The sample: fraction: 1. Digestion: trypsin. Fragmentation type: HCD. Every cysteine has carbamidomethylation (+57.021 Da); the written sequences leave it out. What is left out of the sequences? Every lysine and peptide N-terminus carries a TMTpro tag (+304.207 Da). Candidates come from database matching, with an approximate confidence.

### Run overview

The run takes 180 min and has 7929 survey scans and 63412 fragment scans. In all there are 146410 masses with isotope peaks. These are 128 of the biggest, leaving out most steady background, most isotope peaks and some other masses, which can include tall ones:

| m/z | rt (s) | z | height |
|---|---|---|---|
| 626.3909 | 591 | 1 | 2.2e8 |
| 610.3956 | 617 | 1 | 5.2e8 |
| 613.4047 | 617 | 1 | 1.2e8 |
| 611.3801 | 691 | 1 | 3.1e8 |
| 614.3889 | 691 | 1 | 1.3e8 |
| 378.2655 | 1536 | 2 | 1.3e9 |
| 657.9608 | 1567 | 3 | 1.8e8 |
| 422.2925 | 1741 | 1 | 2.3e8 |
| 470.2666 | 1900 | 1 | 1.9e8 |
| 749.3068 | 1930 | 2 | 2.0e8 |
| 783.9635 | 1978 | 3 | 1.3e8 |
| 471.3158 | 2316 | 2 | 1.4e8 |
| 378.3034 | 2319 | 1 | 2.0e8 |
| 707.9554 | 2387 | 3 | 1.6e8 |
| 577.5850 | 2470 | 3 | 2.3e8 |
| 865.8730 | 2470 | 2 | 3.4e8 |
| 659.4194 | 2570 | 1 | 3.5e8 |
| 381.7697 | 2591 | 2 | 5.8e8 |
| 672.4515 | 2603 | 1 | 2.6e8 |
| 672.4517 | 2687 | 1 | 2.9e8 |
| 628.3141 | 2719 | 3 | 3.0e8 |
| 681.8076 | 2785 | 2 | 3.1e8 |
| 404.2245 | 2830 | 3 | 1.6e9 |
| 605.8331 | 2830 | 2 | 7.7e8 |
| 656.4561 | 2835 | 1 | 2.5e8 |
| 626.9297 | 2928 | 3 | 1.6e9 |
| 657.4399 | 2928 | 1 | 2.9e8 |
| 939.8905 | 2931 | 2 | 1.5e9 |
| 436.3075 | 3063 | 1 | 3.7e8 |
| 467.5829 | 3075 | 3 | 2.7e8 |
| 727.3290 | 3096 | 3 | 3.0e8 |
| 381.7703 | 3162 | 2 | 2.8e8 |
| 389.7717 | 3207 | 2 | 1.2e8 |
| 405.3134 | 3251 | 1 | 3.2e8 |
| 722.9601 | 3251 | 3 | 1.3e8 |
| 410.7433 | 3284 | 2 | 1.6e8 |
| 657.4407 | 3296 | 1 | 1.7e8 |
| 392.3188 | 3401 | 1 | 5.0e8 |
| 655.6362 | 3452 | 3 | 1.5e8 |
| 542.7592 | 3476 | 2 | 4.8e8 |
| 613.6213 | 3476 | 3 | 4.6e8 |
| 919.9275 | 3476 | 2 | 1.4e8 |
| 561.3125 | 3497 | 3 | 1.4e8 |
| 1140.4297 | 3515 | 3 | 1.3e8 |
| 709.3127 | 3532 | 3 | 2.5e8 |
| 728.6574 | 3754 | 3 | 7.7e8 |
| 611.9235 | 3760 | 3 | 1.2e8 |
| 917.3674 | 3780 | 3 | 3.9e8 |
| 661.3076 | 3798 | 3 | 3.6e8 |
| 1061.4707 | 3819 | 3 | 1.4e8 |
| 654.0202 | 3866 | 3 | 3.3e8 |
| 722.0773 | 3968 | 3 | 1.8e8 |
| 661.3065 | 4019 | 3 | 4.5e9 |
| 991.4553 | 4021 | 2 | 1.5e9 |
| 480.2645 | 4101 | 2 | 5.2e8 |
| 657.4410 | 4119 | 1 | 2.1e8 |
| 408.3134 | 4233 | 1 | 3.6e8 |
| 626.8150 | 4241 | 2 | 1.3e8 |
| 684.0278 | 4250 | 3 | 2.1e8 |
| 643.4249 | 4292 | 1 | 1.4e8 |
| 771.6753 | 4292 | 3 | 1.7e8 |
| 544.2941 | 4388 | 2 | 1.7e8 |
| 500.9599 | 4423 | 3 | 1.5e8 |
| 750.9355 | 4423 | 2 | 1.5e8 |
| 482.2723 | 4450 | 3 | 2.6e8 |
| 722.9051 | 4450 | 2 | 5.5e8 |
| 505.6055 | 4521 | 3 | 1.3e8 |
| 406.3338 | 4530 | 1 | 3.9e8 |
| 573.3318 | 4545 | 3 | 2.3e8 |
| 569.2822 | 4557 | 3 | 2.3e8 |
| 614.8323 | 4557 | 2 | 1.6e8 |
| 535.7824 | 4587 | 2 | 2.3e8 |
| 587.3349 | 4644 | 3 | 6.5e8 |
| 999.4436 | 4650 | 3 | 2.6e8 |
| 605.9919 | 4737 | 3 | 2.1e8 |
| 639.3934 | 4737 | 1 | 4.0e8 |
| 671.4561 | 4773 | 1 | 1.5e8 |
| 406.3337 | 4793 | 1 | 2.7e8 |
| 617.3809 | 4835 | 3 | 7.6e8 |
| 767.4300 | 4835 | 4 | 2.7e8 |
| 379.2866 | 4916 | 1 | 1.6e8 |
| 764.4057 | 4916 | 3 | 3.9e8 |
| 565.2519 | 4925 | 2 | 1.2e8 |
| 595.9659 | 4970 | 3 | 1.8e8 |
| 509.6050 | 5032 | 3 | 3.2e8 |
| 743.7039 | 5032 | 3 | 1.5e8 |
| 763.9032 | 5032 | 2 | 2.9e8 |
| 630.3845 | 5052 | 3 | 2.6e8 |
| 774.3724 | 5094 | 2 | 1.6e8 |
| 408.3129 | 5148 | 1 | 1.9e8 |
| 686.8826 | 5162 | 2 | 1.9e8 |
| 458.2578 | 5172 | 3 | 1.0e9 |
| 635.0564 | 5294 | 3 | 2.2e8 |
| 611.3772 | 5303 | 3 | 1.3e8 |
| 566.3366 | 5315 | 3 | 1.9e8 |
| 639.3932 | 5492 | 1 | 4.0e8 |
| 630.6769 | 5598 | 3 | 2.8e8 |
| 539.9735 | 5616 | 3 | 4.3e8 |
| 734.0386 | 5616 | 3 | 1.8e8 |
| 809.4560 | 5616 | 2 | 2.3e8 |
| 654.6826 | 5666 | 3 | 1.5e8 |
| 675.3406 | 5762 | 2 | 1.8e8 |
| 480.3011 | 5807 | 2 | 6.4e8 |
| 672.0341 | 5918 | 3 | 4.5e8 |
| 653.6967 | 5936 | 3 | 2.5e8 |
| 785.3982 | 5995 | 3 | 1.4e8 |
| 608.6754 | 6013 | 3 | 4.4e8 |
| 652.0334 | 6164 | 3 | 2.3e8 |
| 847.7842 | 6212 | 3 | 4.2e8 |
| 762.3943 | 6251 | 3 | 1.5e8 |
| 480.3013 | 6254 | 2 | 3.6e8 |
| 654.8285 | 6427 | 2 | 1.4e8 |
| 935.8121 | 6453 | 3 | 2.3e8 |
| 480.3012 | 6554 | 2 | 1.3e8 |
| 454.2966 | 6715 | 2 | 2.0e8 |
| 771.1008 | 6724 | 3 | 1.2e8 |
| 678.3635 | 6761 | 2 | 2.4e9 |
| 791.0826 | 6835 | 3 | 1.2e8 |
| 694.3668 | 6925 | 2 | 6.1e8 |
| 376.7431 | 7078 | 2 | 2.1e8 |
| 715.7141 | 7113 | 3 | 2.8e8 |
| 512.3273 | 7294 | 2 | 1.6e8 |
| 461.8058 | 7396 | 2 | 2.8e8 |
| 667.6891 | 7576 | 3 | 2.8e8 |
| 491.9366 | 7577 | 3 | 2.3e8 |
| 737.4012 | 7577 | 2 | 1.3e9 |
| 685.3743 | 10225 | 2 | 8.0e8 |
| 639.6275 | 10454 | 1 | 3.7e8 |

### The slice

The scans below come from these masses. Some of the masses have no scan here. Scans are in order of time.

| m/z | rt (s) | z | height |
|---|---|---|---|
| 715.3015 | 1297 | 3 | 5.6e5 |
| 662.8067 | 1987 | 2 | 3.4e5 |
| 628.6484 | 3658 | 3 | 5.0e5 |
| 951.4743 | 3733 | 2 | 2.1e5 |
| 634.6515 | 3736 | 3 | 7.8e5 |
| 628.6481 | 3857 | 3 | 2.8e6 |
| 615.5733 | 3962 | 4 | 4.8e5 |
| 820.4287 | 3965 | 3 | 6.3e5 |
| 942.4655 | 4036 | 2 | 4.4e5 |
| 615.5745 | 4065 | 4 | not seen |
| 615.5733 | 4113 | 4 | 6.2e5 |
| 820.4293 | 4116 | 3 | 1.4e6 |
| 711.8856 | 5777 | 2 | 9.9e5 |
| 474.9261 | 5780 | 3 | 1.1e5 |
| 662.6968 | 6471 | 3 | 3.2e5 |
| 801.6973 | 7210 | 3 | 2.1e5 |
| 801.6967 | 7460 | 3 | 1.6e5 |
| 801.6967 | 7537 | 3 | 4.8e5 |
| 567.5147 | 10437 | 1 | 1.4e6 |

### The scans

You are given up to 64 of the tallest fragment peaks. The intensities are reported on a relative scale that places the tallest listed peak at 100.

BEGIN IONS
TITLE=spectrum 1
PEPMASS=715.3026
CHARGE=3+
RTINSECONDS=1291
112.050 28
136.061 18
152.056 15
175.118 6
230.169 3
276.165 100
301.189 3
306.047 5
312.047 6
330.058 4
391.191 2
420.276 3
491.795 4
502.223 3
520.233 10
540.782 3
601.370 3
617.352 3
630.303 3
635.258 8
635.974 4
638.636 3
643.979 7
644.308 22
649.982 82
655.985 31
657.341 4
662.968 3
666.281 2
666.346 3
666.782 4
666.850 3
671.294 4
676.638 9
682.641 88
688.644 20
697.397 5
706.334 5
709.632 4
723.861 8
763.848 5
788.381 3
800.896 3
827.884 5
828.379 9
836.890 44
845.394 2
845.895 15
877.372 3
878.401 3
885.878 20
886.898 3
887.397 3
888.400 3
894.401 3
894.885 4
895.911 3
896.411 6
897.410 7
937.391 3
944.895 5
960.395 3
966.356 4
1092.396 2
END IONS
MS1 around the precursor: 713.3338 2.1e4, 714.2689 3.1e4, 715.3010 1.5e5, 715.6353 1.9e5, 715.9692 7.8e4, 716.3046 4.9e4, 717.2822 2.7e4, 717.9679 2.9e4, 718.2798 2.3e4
Peptide call: RAS(ph)VRGS(ph)SEDDEDTR
Confidence: fairly confident
Fragment ions: 175.118 y1; 276.165 y2; 391.191 y3; 520.233 y4; 635.258 y5; 966.356 y8; 502.223 y4-H2O; 1092.396 y10-H3PO4; 601.370 b3-H3PO4; 301.189 b3-H3PO4++; 540.782 b7-H3PO4++; 706.334 b10-H3PO4++; 763.848 b11-H3PO4++; 885.878 b13-H3PO4++; 682.641 precursor-H3PO4+++

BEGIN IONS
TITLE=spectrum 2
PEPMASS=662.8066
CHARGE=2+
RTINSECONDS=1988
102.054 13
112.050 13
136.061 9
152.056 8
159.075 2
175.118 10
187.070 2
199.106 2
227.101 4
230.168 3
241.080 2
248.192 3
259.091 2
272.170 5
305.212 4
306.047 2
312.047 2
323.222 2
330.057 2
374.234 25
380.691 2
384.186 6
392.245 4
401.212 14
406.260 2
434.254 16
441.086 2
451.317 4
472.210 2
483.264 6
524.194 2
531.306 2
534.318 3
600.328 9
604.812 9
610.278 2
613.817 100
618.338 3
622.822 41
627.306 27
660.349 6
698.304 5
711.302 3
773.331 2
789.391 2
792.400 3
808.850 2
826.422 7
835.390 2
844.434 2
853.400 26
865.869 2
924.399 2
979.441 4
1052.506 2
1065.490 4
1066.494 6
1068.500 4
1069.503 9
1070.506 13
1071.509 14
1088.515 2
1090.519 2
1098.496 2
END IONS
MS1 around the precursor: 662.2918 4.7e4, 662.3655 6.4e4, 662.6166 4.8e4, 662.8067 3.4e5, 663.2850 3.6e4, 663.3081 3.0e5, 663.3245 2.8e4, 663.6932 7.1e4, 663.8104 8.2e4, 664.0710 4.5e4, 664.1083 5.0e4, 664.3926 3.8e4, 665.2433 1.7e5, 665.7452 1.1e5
Peptide call: S(ph)PEPEPER
Confidence: fairly confident
Fragment ions: 175.118 y1; 401.212 y3; 627.306 y5; 853.400 y7; 472.210 b1; 698.304 b3; 924.399 b5; 384.186 y3-NH3; 610.278 y5-NH3; 835.390 y7-H2O; 600.328 b3-H3PO4; 826.422 b5-H3PO4; 1052.506 b7-H3PO4; 613.817 precursor-H3PO4++; 199.106 int(PE-CO); 227.101 int(PE); 102.054 E immonium; 305.212 intact tag

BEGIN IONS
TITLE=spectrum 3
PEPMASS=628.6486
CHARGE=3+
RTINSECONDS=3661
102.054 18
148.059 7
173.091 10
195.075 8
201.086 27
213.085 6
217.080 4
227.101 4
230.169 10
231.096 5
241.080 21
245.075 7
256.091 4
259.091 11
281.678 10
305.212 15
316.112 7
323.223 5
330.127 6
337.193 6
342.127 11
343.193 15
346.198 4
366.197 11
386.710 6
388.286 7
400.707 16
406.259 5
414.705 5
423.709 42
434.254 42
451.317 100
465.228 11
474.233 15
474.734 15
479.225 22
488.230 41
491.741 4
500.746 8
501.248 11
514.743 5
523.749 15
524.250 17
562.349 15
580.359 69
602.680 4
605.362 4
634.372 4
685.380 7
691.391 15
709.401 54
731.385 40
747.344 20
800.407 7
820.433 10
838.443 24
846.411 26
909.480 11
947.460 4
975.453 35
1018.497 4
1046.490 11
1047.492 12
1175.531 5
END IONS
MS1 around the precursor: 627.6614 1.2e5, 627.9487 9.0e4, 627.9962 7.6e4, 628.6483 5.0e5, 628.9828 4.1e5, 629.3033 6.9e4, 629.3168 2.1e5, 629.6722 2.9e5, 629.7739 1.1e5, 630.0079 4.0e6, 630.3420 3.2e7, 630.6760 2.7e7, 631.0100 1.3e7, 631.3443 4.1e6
Peptide call: EIS(-h2o)DDEAEEEK
Confidence: tentative
Lower-ranked matches: EISD(-h2o)DEAEEEK (tentative)
Fragment ions for the first candidate: 451.317 y1; 580.359 y2; 709.401 y3; 838.443 y4; 909.480 y5; 434.254 b1; 731.385 b4; 846.411 b5; 975.453 b6; 1046.490 b7; 1175.531 b8; 562.349 y2-H2O; 281.678 y2-H2O++; 691.391 y3-H2O; 346.198 y3-H2O++; 820.433 y4-H2O; 406.259 a1; 947.460 a6; 1018.497 a7; 173.091 int(EA-CO); 201.086 int(EA); 217.080 int(DE-CO); 231.096 int(EE-CO); 241.080 int(EE-H2O); 245.075 int(DE); 259.091 int(EE); 316.112 int(DEA); 330.127 int(EAE); 102.054 E immonium; 305.212 intact tag; 1047.492 b7 isotope

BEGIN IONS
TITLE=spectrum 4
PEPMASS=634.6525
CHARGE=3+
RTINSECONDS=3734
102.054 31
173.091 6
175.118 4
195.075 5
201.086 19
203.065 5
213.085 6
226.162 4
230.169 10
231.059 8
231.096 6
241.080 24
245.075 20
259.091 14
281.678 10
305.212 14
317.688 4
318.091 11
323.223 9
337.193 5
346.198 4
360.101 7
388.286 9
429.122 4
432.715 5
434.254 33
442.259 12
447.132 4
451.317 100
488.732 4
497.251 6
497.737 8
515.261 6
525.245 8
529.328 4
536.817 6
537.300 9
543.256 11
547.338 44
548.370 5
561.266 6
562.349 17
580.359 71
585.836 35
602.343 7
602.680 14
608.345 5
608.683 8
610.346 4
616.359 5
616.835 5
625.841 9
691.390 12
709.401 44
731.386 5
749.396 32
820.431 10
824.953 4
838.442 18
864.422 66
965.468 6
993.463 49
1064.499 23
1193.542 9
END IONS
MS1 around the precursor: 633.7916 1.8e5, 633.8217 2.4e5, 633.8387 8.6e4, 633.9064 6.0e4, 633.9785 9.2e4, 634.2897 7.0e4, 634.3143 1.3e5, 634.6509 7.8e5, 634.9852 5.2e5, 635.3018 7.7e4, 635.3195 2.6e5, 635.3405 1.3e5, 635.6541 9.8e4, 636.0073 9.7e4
Peptide call: EISDDEAEEEK
Confidence: confident
Fragment ions: 451.317 y1; 226.162 y1++; 580.359 y2; 709.401 y3; 838.442 y4; 434.254 b1; 547.338 b2; 749.396 b4; 864.422 b5; 993.463 b6; 1064.499 b7; 1193.542 b8; 562.349 y2-H2O; 281.678 y2-H2O++; 691.390 y3-H2O; 346.198 y3-H2O++; 820.431 y4-H2O; 529.328 b2-H2O; 616.359 b3-H2O; 731.386 b4-H2O; 965.468 a6; 173.091 int(EA-CO); 201.086 int(EA); 203.065 int(SD); 231.059 int(DD); 231.096 int(EE-CO); 241.080 int(EE-H2O); 245.075 int(DE); 259.091 int(EE); 318.091 int(SDD); 360.101 int(DDE); 447.132 int(SDDE); 102.054 E immonium; 305.212 intact tag

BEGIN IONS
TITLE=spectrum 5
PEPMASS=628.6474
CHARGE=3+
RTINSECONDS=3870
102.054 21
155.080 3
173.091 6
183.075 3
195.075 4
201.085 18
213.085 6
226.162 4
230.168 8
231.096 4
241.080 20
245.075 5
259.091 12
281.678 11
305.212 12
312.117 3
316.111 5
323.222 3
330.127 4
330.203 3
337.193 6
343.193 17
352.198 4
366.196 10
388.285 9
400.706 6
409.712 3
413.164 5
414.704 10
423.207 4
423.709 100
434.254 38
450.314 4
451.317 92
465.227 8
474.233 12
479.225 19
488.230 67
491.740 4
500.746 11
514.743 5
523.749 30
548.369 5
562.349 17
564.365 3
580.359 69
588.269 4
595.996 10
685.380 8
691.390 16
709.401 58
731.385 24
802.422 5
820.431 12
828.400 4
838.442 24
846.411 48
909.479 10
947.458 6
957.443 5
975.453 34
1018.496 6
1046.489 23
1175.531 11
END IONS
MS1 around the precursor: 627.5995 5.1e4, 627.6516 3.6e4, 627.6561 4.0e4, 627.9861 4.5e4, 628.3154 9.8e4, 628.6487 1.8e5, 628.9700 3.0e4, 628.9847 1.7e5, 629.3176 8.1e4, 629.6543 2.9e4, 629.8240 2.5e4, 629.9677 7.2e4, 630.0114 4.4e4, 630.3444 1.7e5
Against scan 4, the neutral mass is about 18.02 Da lighter. Recurring here: that scan's b1, y1, y1++, y2, y3 and y4. Moved by the same mass: scan 4's b4 to 731.385, b5 to 846.411, b6 to 975.453, b7 to 1046.489, b8 to 1175.531.
Peptide call: EIS(-h2o)DDEAEEEK
Confidence: leaning
Lower-ranked matches: EISD(-h2o)DEAEEEK (doubtful)
Fragment ions for the first candidate: 451.317 y1; 226.162 y1++; 580.359 y2; 709.401 y3; 838.442 y4; 909.479 y5; 434.254 b1; 731.385 b4; 846.411 b5; 975.453 b6; 1046.489 b7; 1175.531 b8; 562.349 y2-H2O; 281.678 y2-H2O++; 691.390 y3-H2O; 820.431 y4-H2O; 828.400 b5-H2O; 957.443 b6-H2O; 947.458 a6; 1018.496 a7; 173.091 int(EA-CO); 183.075 int(EA-H2O); 201.085 int(EA); 231.096 int(EE-CO); 241.080 int(EE-H2O); 245.075 int(DE); 259.091 int(EE); 312.117 int(EAE-H2O); 316.111 int(DEA); 330.127 int(EAE); 413.164 int(IS(-h2o)DD); 102.054 E immonium; 305.212 intact tag

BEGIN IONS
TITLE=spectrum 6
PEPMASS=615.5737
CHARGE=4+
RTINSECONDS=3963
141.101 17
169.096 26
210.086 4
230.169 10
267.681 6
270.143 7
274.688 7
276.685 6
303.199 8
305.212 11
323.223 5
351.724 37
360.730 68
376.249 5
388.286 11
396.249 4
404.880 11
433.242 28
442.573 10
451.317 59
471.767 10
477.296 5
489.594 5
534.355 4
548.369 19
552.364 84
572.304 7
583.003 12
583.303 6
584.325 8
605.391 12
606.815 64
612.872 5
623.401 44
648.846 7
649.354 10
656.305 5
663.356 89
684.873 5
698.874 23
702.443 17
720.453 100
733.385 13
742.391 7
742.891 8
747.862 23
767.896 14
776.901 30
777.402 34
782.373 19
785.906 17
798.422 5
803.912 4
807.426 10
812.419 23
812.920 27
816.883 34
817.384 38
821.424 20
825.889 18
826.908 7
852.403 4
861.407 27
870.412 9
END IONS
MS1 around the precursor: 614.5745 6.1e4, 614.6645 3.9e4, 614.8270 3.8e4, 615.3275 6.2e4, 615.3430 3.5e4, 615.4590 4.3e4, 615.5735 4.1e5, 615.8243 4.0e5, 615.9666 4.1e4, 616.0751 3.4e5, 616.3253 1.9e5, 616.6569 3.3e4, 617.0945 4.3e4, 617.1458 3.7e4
Peptide call: ATPRPDSNS(ph)LASSAPATK
Confidence: fairly confident
Lower-ranked matches: ATPRPDS(ph)NSLASSAPATK (doubtful)
Fragment ions for the first candidate: 451.317 y1; 552.364 y2; 276.685 y2++; 623.401 y3; 720.453 y4; 360.730 y4++; 396.249 y5++; 816.883 y13++; 376.249 b1; 477.296 b2; 471.767 b6++; 572.304 b8++; 747.862 b11++; 870.412 b14++; 534.355 y2-H2O; 267.681 y2-H2O++; 605.391 y3-H2O; 303.199 y3-H2O++; 702.443 y4-H2O; 351.724 y4-H2O++; 767.896 y13-H3PO4++; 606.815 b9-H3PO4++; 663.356 b10-H3PO4++; 698.874 b11-H3PO4++; 742.391 b12-H3PO4++; 782.373 b12-H2O++; 785.906 b13-H3PO4++; 825.889 b13-H2O++; 821.424 b14-H3PO4++; 861.407 b14-H2O++; 141.101 int(AP-CO); 169.096 int(AP); 270.143 int(PAT); 305.212 intact tag; 742.891 b12-H3PO4++ isotope; 817.384 y13++ isotope

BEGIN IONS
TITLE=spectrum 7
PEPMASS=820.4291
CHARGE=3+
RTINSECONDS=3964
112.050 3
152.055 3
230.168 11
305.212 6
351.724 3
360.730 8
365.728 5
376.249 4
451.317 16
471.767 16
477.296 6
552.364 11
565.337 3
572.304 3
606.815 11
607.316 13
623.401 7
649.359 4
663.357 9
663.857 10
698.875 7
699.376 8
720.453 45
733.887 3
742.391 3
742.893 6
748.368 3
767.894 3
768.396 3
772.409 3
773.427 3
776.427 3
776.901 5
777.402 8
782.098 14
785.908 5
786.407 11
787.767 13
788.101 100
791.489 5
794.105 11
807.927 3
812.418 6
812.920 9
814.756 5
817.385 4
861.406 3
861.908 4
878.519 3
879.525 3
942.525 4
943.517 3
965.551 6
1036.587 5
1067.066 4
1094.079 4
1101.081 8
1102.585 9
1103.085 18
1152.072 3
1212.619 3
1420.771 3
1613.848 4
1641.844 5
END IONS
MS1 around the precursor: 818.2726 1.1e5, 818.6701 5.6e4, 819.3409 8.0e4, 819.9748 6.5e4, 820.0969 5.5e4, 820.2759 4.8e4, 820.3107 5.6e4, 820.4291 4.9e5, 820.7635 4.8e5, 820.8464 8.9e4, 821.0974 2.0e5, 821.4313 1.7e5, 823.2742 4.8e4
Same neutral mass as scan 6, in a different charge state and at about the same time. Recurring here: that scan's b2, b6++, b8++, y1, y2, y3, y4 and y4++.
Peptide call: ATPRPDSNS(ph)LASSAPATK
Confidence: fairly confident
Lower-ranked matches: ATPRPDS(ph)NSLASSAPATK (doubtful)
Fragment ions for the first candidate: 451.317 y1; 552.364 y2; 623.401 y3; 720.453 y4; 360.730 y4++; 791.489 y5; 878.519 y6; 965.551 y7; 1036.587 y8; 376.249 b1; 477.296 b2; 365.728 b4++; 942.525 b6; 471.767 b6++; 572.304 b8++; 351.724 y4-H2O++; 767.894 y13-H3PO4++; 1212.619 b9-H3PO4; 606.815 b9-H3PO4++; 663.357 b10-H3PO4++; 698.875 b11-H3PO4++; 742.391 b12-H3PO4++; 785.908 b13-H3PO4++; 1641.844 b14-H3PO4; 861.406 b14-H2O++; 787.767 precursor-H3PO4+++; 814.756 precursor-NH3+++; 305.212 intact tag; 607.316 b9-H3PO4++ isotope; 663.857 b10-H3PO4++ isotope; 699.376 b11-H3PO4++ isotope; 742.893 b12-H3PO4++ isotope; 768.396 y13-H3PO4++ isotope; 861.908 b14-H2O++ isotope

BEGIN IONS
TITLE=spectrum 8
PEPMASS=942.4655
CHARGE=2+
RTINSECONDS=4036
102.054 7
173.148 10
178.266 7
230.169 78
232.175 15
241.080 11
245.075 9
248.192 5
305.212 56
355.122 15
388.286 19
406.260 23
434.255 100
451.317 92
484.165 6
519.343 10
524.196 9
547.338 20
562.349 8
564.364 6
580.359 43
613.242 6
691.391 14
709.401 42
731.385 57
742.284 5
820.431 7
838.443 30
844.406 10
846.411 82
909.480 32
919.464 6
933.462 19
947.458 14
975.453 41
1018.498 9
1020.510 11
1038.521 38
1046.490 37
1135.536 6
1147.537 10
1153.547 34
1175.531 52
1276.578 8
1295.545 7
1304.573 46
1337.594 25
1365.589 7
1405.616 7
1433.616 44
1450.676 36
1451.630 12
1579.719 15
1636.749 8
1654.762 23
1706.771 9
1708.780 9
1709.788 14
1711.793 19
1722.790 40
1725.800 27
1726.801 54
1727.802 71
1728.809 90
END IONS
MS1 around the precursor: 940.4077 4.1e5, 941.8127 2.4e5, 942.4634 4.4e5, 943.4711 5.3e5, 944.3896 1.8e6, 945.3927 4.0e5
Compared with scan 4, this peptide measures about 18.02 Da lighter. Shared peaks include that scan's b1, b2, y1, y2, y3 and y4. Moved by the same mass: that scan's b4 to 731.385, b5 to 846.411, b6 to 975.453, b7 to 1046.490, b8 to 1175.531.
Peptide call: EIS(-h2o)DDEAEEEK
Confidence: leaning
Lower-ranked matches: EISD(-h2o)DEAEEEK (doubtful)
Fragment ions for the first candidate: 451.317 y1; 580.359 y2; 709.401 y3; 838.443 y4; 909.480 y5; 1038.521 y6; 1153.547 y7; 1337.594 y9; 1450.676 y10; 434.255 b1; 547.338 b2; 731.385 b4; 846.411 b5; 975.453 b6; 1046.490 b7; 1175.531 b8; 1304.573 b9; 1433.616 b10; 562.349 y2-H2O; 691.391 y3-H2O; 820.431 y4-H2O; 1020.510 y6-H2O; 1135.536 y7-H2O; 406.260 a1; 519.343 a2; 947.458 a6; 1018.498 a7; 1147.537 a8; 1276.578 a9; 1405.616 a10; 933.462 precursor-H2O++; 245.075 int(DE); 102.054 E immonium; 305.212 intact tag

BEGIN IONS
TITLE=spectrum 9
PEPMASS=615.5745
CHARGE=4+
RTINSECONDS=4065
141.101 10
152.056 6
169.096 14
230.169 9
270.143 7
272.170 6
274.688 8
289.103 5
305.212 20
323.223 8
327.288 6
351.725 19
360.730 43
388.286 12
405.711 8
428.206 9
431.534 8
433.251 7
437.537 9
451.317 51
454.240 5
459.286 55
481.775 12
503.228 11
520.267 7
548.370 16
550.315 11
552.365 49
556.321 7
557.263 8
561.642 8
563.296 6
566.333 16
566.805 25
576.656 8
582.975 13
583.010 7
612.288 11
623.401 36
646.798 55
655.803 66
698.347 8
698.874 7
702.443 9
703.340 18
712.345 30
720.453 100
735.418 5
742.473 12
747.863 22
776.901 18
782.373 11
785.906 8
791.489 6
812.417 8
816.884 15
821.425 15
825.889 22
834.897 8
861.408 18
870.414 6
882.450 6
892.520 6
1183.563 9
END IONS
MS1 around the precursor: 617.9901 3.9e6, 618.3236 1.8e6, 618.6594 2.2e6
The same precursor as scan 6, but 2 min later. A modification may sit on another residue here, which would move the fragments between the two sites. The peaks in common include that scan's b11++, b14++, y1, y2, y3, y4 and y4++.
Peptide call: AT(ph)PRPDSNSLASSAPATK
Confidence: confident
Fragment ions: 451.317 y1; 552.365 y2; 623.401 y3; 720.453 y4; 360.730 y4++; 791.489 y5; 776.901 y13++; 557.263 b2; 405.711 b4++; 454.240 b5++; 612.288 b8++; 655.803 b9++; 712.345 b10++; 747.863 b11++; 834.897 b13++; 870.414 b14++; 702.443 y4-H2O; 351.725 y4-H2O++; 566.333 y9-H2O++; 459.286 b2-H3PO4; 563.296 b8-H3PO4++; 646.798 b9-H2O++; 703.340 b10-H2O++; 698.874 b11-H3PO4++; 782.373 b12-H2O++; 785.906 b13-H3PO4++; 825.889 b13-H2O++; 821.425 b14-H3PO4++; 861.408 b14-H2O++; 141.101 int(AP-CO); 169.096 int(AP); 270.143 int(PAT); 305.212 intact tag

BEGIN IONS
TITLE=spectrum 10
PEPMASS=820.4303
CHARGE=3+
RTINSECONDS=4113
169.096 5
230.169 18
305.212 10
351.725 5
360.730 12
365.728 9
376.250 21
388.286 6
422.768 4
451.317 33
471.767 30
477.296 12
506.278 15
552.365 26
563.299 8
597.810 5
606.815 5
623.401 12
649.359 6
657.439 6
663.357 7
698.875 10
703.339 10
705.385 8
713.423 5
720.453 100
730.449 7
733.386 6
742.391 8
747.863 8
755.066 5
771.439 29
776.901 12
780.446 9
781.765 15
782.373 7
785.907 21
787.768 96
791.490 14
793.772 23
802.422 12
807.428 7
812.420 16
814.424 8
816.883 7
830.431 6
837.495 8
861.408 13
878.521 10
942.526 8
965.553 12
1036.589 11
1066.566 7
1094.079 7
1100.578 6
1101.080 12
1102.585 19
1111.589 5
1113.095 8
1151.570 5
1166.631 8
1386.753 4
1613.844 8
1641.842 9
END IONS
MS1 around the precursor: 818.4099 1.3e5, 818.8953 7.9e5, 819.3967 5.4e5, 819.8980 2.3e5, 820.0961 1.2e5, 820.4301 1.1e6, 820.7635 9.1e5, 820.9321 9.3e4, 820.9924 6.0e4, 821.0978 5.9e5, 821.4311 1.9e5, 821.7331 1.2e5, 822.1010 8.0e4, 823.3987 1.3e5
Same neutral mass as scan 9, at another charge. A modification may sit on another residue here, which would move the fragments between the two sites. Recurring here: that scan's b11++, y1, y2, y3, y4, y4++ and y5.
Peptide call: ATPRPDS(ph)NSLASSAPATK
Confidence: confident
Fragment ions: 451.317 y1; 552.365 y2; 623.401 y3; 720.453 y4; 360.730 y4++; 791.490 y5; 878.521 y6; 965.553 y7; 1036.589 y8; 816.883 y13++; 376.250 b1; 477.296 b2; 730.449 b4; 365.728 b4++; 942.526 b6; 471.767 b6++; 747.863 b11++; 351.725 y4-H2O++; 713.423 b4-NH3; 506.278 b7-H3PO4++; 563.299 b8-H3PO4++; 606.815 b9-H3PO4++; 663.357 b10-H3PO4++; 703.339 b10-H2O++; 698.875 b11-H3PO4++; 742.391 b12-H3PO4++; 782.373 b12-H2O++; 785.907 b13-H3PO4++; 1641.842 b14-H3PO4; 861.408 b14-H2O++; 787.768 precursor-H3PO4+++; 814.424 precursor-H2O+++; 169.096 int(AP); 305.212 intact tag

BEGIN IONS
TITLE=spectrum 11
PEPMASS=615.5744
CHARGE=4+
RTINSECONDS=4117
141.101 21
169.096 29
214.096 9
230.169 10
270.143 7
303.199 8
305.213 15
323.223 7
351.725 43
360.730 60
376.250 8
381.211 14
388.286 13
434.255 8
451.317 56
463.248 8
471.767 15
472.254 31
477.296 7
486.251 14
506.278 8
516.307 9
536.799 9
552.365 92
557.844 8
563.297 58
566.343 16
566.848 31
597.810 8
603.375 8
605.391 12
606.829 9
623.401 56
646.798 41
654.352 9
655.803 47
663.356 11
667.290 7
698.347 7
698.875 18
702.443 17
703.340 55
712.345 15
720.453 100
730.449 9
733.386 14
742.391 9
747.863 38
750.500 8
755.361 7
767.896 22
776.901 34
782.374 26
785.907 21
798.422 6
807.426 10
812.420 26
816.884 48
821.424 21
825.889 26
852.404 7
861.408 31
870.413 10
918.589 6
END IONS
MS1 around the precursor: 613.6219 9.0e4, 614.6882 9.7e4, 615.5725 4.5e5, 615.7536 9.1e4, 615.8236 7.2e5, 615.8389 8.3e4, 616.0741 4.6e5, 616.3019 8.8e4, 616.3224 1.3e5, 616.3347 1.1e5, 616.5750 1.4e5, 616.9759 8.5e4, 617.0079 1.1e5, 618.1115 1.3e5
The same precursor as scan 9. A modification may sit on another residue here, which would move the fragments between the two sites. Shared peaks include scan 9's b10++, b11++, b14++, y1, y2, y3, y4 and y4++.
Peptide call: ATPRPDS(ph)NSLASSAPATK
Confidence: confident
Fragment ions: 451.317 y1; 552.365 y2; 623.401 y3; 720.453 y4; 360.730 y4++; 816.884 y13++; 376.250 b1; 477.296 b2; 730.449 b4; 471.767 b6++; 655.803 b9++; 712.345 b10++; 747.863 b11++; 870.413 b14++; 605.391 y3-H2O; 303.199 y3-H2O++; 702.443 y4-H2O; 351.725 y4-H2O++; 767.896 y13-H3PO4++; 506.278 b7-H3PO4++; 563.297 b8-H3PO4++; 646.798 b9-H2O++; 663.356 b10-H3PO4++; 703.340 b10-H2O++; 698.875 b11-H3PO4++; 742.391 b12-H3PO4++; 782.374 b12-H2O++; 785.907 b13-H3PO4++; 825.889 b13-H2O++; 821.424 b14-H3PO4++; 861.408 b14-H2O++; 141.101 int(AP-CO); 169.096 int(AP); 270.143 int(PAT); 305.213 intact tag

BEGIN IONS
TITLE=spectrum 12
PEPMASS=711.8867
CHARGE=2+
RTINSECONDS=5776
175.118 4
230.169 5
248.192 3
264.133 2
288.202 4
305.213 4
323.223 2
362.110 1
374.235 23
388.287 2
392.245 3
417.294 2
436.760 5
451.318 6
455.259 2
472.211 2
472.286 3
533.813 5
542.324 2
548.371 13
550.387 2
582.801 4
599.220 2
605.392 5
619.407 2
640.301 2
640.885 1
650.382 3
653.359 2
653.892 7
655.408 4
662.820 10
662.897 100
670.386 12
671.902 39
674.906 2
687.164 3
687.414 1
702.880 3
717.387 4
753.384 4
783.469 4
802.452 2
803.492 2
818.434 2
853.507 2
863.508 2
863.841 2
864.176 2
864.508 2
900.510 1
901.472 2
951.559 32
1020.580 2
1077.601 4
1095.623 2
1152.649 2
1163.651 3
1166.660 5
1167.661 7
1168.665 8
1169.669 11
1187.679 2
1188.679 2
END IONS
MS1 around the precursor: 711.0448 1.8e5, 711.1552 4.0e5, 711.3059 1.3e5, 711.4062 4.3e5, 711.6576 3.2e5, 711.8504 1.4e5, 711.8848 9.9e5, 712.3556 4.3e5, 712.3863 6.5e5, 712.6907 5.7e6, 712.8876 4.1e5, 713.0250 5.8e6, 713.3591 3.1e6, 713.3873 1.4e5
Peptide call: S(ph)PALPTPLSR
Confidence: confident
Fragment ions: 175.118 y1; 472.286 y4; 670.386 y6; 783.469 y7; 951.559 y9; 472.211 b1; 640.301 b3; 753.384 b4; 455.259 y4-NH3; 653.359 y6-NH3; 542.324 b3-H3PO4; 655.408 b4-H3PO4; 853.507 b6-H3PO4; 662.897 precursor-H3PO4++; 702.880 precursor-H2O++; 305.213 intact tag

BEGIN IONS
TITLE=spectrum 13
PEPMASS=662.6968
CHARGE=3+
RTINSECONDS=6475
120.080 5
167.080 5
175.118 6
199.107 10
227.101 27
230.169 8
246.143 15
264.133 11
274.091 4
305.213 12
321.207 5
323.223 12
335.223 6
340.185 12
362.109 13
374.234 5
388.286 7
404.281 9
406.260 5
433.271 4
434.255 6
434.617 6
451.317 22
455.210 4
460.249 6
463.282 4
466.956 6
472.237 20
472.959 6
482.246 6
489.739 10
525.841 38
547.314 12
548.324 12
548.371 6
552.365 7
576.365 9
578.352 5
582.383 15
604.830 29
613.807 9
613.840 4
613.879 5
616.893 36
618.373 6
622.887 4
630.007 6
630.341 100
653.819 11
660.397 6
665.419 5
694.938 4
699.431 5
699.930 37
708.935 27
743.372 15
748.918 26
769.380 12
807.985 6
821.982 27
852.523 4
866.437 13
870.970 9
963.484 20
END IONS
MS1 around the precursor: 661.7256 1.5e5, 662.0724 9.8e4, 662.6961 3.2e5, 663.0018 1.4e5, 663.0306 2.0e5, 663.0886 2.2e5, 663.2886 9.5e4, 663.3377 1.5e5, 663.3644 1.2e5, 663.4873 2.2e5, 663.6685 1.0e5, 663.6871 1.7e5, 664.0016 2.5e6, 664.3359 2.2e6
Peptide call: EALKIS(ph)PSPELN
Confidence: confident
Fragment ions: 246.143 y2; 472.237 y4; 434.255 b1; 618.373 b3; 525.841 b4++; 582.383 b5++; 870.970 b10++; 455.210 y4-NH3; 616.893 b6-H3PO4++; 665.419 b7-H3PO4++; 708.935 b8-H3PO4++; 748.918 b8-H2O++; 821.982 b10-H3PO4++; 406.260 a1; 340.185 int(PEL); 305.213 intact tag

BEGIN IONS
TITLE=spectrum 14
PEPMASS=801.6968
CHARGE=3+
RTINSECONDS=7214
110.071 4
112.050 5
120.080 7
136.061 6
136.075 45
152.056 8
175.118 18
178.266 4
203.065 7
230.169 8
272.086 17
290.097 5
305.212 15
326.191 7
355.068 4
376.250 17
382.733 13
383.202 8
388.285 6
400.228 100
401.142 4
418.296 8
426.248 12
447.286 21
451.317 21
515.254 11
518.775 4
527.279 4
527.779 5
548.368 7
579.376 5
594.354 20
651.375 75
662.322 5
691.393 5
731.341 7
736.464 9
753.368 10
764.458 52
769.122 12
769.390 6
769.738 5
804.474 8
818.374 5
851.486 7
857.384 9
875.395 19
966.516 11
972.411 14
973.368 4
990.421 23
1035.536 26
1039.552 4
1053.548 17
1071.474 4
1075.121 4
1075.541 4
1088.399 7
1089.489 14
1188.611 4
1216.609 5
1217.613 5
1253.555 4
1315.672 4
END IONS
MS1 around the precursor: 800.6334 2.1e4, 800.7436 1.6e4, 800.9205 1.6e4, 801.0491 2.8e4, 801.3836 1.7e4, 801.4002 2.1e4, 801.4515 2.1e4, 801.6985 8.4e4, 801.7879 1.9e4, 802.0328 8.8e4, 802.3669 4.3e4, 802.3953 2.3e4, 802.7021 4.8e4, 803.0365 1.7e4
Peptide call: AAFGISDSYVDGSS(ph)FDPQR
Confidence: fairly confident
Lower-ranked matches: AAFGISDSYVDGS(ph)SFDPQR (doubtful)
Fragment ions for the first candidate: 175.118 y1; 400.228 y3; 515.254 y4; 662.322 y5; 973.368 y8; 1088.399 y9; 376.250 b1; 447.286 b2; 594.354 b3; 651.375 b4; 764.458 b5; 851.486 b6; 966.516 b7; 1053.548 b8; 1216.609 b9; 1315.672 b10; 383.202 y3-NH3; 731.341 y6-H3PO4; 818.374 y7-H3PO4; 875.395 y8-H3PO4; 990.421 y9-H3PO4; 1089.489 y10-H3PO4; 1035.536 b8-H2O; 736.464 a5; 1188.611 a9; 203.065 int(SD); 272.086 int(SDS-H2O); 290.097 int(SDS); 120.080 F immonium; 136.075 Y immonium; 305.212 intact tag; 1217.613 b9 isotope

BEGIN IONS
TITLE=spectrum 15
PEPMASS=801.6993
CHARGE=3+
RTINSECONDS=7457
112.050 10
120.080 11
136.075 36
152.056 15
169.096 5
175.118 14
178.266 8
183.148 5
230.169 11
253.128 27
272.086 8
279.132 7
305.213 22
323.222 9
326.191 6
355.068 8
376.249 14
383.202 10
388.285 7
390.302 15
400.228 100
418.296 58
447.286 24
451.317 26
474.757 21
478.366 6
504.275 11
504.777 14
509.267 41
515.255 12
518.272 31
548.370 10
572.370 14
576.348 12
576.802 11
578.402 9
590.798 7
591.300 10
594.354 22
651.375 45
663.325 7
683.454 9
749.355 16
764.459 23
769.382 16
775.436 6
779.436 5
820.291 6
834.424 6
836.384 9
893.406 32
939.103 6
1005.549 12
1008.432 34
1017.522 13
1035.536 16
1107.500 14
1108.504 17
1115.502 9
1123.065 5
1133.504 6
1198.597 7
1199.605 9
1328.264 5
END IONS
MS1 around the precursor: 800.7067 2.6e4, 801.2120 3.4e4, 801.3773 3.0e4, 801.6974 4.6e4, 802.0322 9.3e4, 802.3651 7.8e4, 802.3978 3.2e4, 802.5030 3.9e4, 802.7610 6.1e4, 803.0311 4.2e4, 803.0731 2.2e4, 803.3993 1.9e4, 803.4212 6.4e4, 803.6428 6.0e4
Same precursor as scan 14, but 4 min later. A modification may sit on another residue here, which would move the fragments between the two sites. The peaks in common include that scan's b1, b2, b3, b4, b5, y1, y3 and y4.
Peptide call: AAFGIS(ph)DSYVDGSSFDPQR
Confidence: confident
Fragment ions: 175.118 y1; 400.228 y3; 515.255 y4; 749.355 y6; 836.384 y7; 893.406 y8; 1008.432 y9; 1107.500 y10; 376.249 b1; 447.286 b2; 594.354 b3; 651.375 b4; 764.459 b5; 1133.504 b8; 383.202 y3-NH3; 576.348 b3-H2O; 1035.536 b8-H3PO4; 1115.502 b8-H2O; 1198.597 b9-H3PO4; 120.080 F immonium; 136.075 Y immonium; 305.213 intact tag; 1108.504 y10 isotope; 1199.605 b9-H3PO4 isotope

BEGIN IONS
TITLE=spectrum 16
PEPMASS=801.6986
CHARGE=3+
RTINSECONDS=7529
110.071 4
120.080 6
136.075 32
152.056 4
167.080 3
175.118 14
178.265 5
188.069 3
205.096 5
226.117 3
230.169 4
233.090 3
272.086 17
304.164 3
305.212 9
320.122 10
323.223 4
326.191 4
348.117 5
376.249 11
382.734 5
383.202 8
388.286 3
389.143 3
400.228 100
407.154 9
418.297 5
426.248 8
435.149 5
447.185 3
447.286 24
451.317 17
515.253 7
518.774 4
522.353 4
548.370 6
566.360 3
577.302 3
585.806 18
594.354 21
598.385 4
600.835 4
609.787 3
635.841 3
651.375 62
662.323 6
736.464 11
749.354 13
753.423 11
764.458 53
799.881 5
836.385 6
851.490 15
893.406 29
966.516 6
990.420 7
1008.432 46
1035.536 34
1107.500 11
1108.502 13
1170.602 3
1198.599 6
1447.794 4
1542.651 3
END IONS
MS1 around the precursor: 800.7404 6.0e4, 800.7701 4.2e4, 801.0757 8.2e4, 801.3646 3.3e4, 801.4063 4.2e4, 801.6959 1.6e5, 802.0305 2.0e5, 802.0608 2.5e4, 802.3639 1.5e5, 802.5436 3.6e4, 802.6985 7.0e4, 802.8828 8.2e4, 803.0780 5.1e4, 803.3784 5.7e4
The same precursor as scan 15. A modification may sit on another residue here, which would move the fragments between the two sites. Recurring here: scan 15's y1, y3, y4, y6, y7, y8, y9 and y10.
Peptide call: AAFGISDS(ph)YVDGSSFDPQR
Confidence: confident
Fragment ions: 175.118 y1; 400.228 y3; 515.253 y4; 662.323 y5; 749.354 y6; 836.385 y7; 893.406 y8; 1008.432 y9; 1107.500 y10; 376.249 b1; 447.286 b2; 594.354 b3; 651.375 b4; 764.458 b5; 851.490 b6; 966.516 b7; 383.202 y3-NH3; 990.420 y9-H2O; 1035.536 b8-H3PO4; 1198.599 b9-H3PO4; 566.360 a3; 736.464 a5; 205.096 int(FG); 226.117 int(PQ); 447.185 int(SFDP); 120.080 F immonium; 136.075 Y immonium; 305.212 intact tag; 1108.502 y10 isotope

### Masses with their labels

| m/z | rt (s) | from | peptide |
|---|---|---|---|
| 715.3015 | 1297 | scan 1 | RAS(ph)VRGS(ph)SEDDEDTR |
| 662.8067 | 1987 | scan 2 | S(ph)PEPEPER |
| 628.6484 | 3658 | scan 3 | EIS(-h2o)DDEAEEEK (site uncertain) |
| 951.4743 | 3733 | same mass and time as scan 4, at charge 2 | EISDDEAEEEK |
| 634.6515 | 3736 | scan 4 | EISDDEAEEEK |
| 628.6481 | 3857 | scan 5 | EIS(-h2o)DDEAEEEK (site uncertain) |
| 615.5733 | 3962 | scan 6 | ATPRPDSNS(ph)LASSAPATK (site uncertain) |
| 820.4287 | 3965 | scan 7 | ATPRPDSNS(ph)LASSAPATK (site uncertain) |
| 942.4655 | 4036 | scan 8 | EIS(-h2o)DDEAEEEK (site uncertain) |
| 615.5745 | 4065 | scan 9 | AT(ph)PRPDSNSLASSAPATK |
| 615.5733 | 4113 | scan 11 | ATPRPDS(ph)NSLASSAPATK |
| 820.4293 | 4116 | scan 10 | ATPRPDS(ph)NSLASSAPATK |
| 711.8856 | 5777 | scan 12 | S(ph)PALPTPLSR |
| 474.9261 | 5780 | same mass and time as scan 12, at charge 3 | S(ph)PALPTPLSR |
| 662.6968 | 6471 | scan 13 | EALKIS(ph)PSPELN |
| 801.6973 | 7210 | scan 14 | AAFGISDSYVDGSS(ph)FDPQR (site uncertain) |
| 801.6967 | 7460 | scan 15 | AAFGIS(ph)DSYVDGSSFDPQR |
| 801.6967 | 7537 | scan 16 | AAFGISDS(ph)YVDGSSFDPQR |
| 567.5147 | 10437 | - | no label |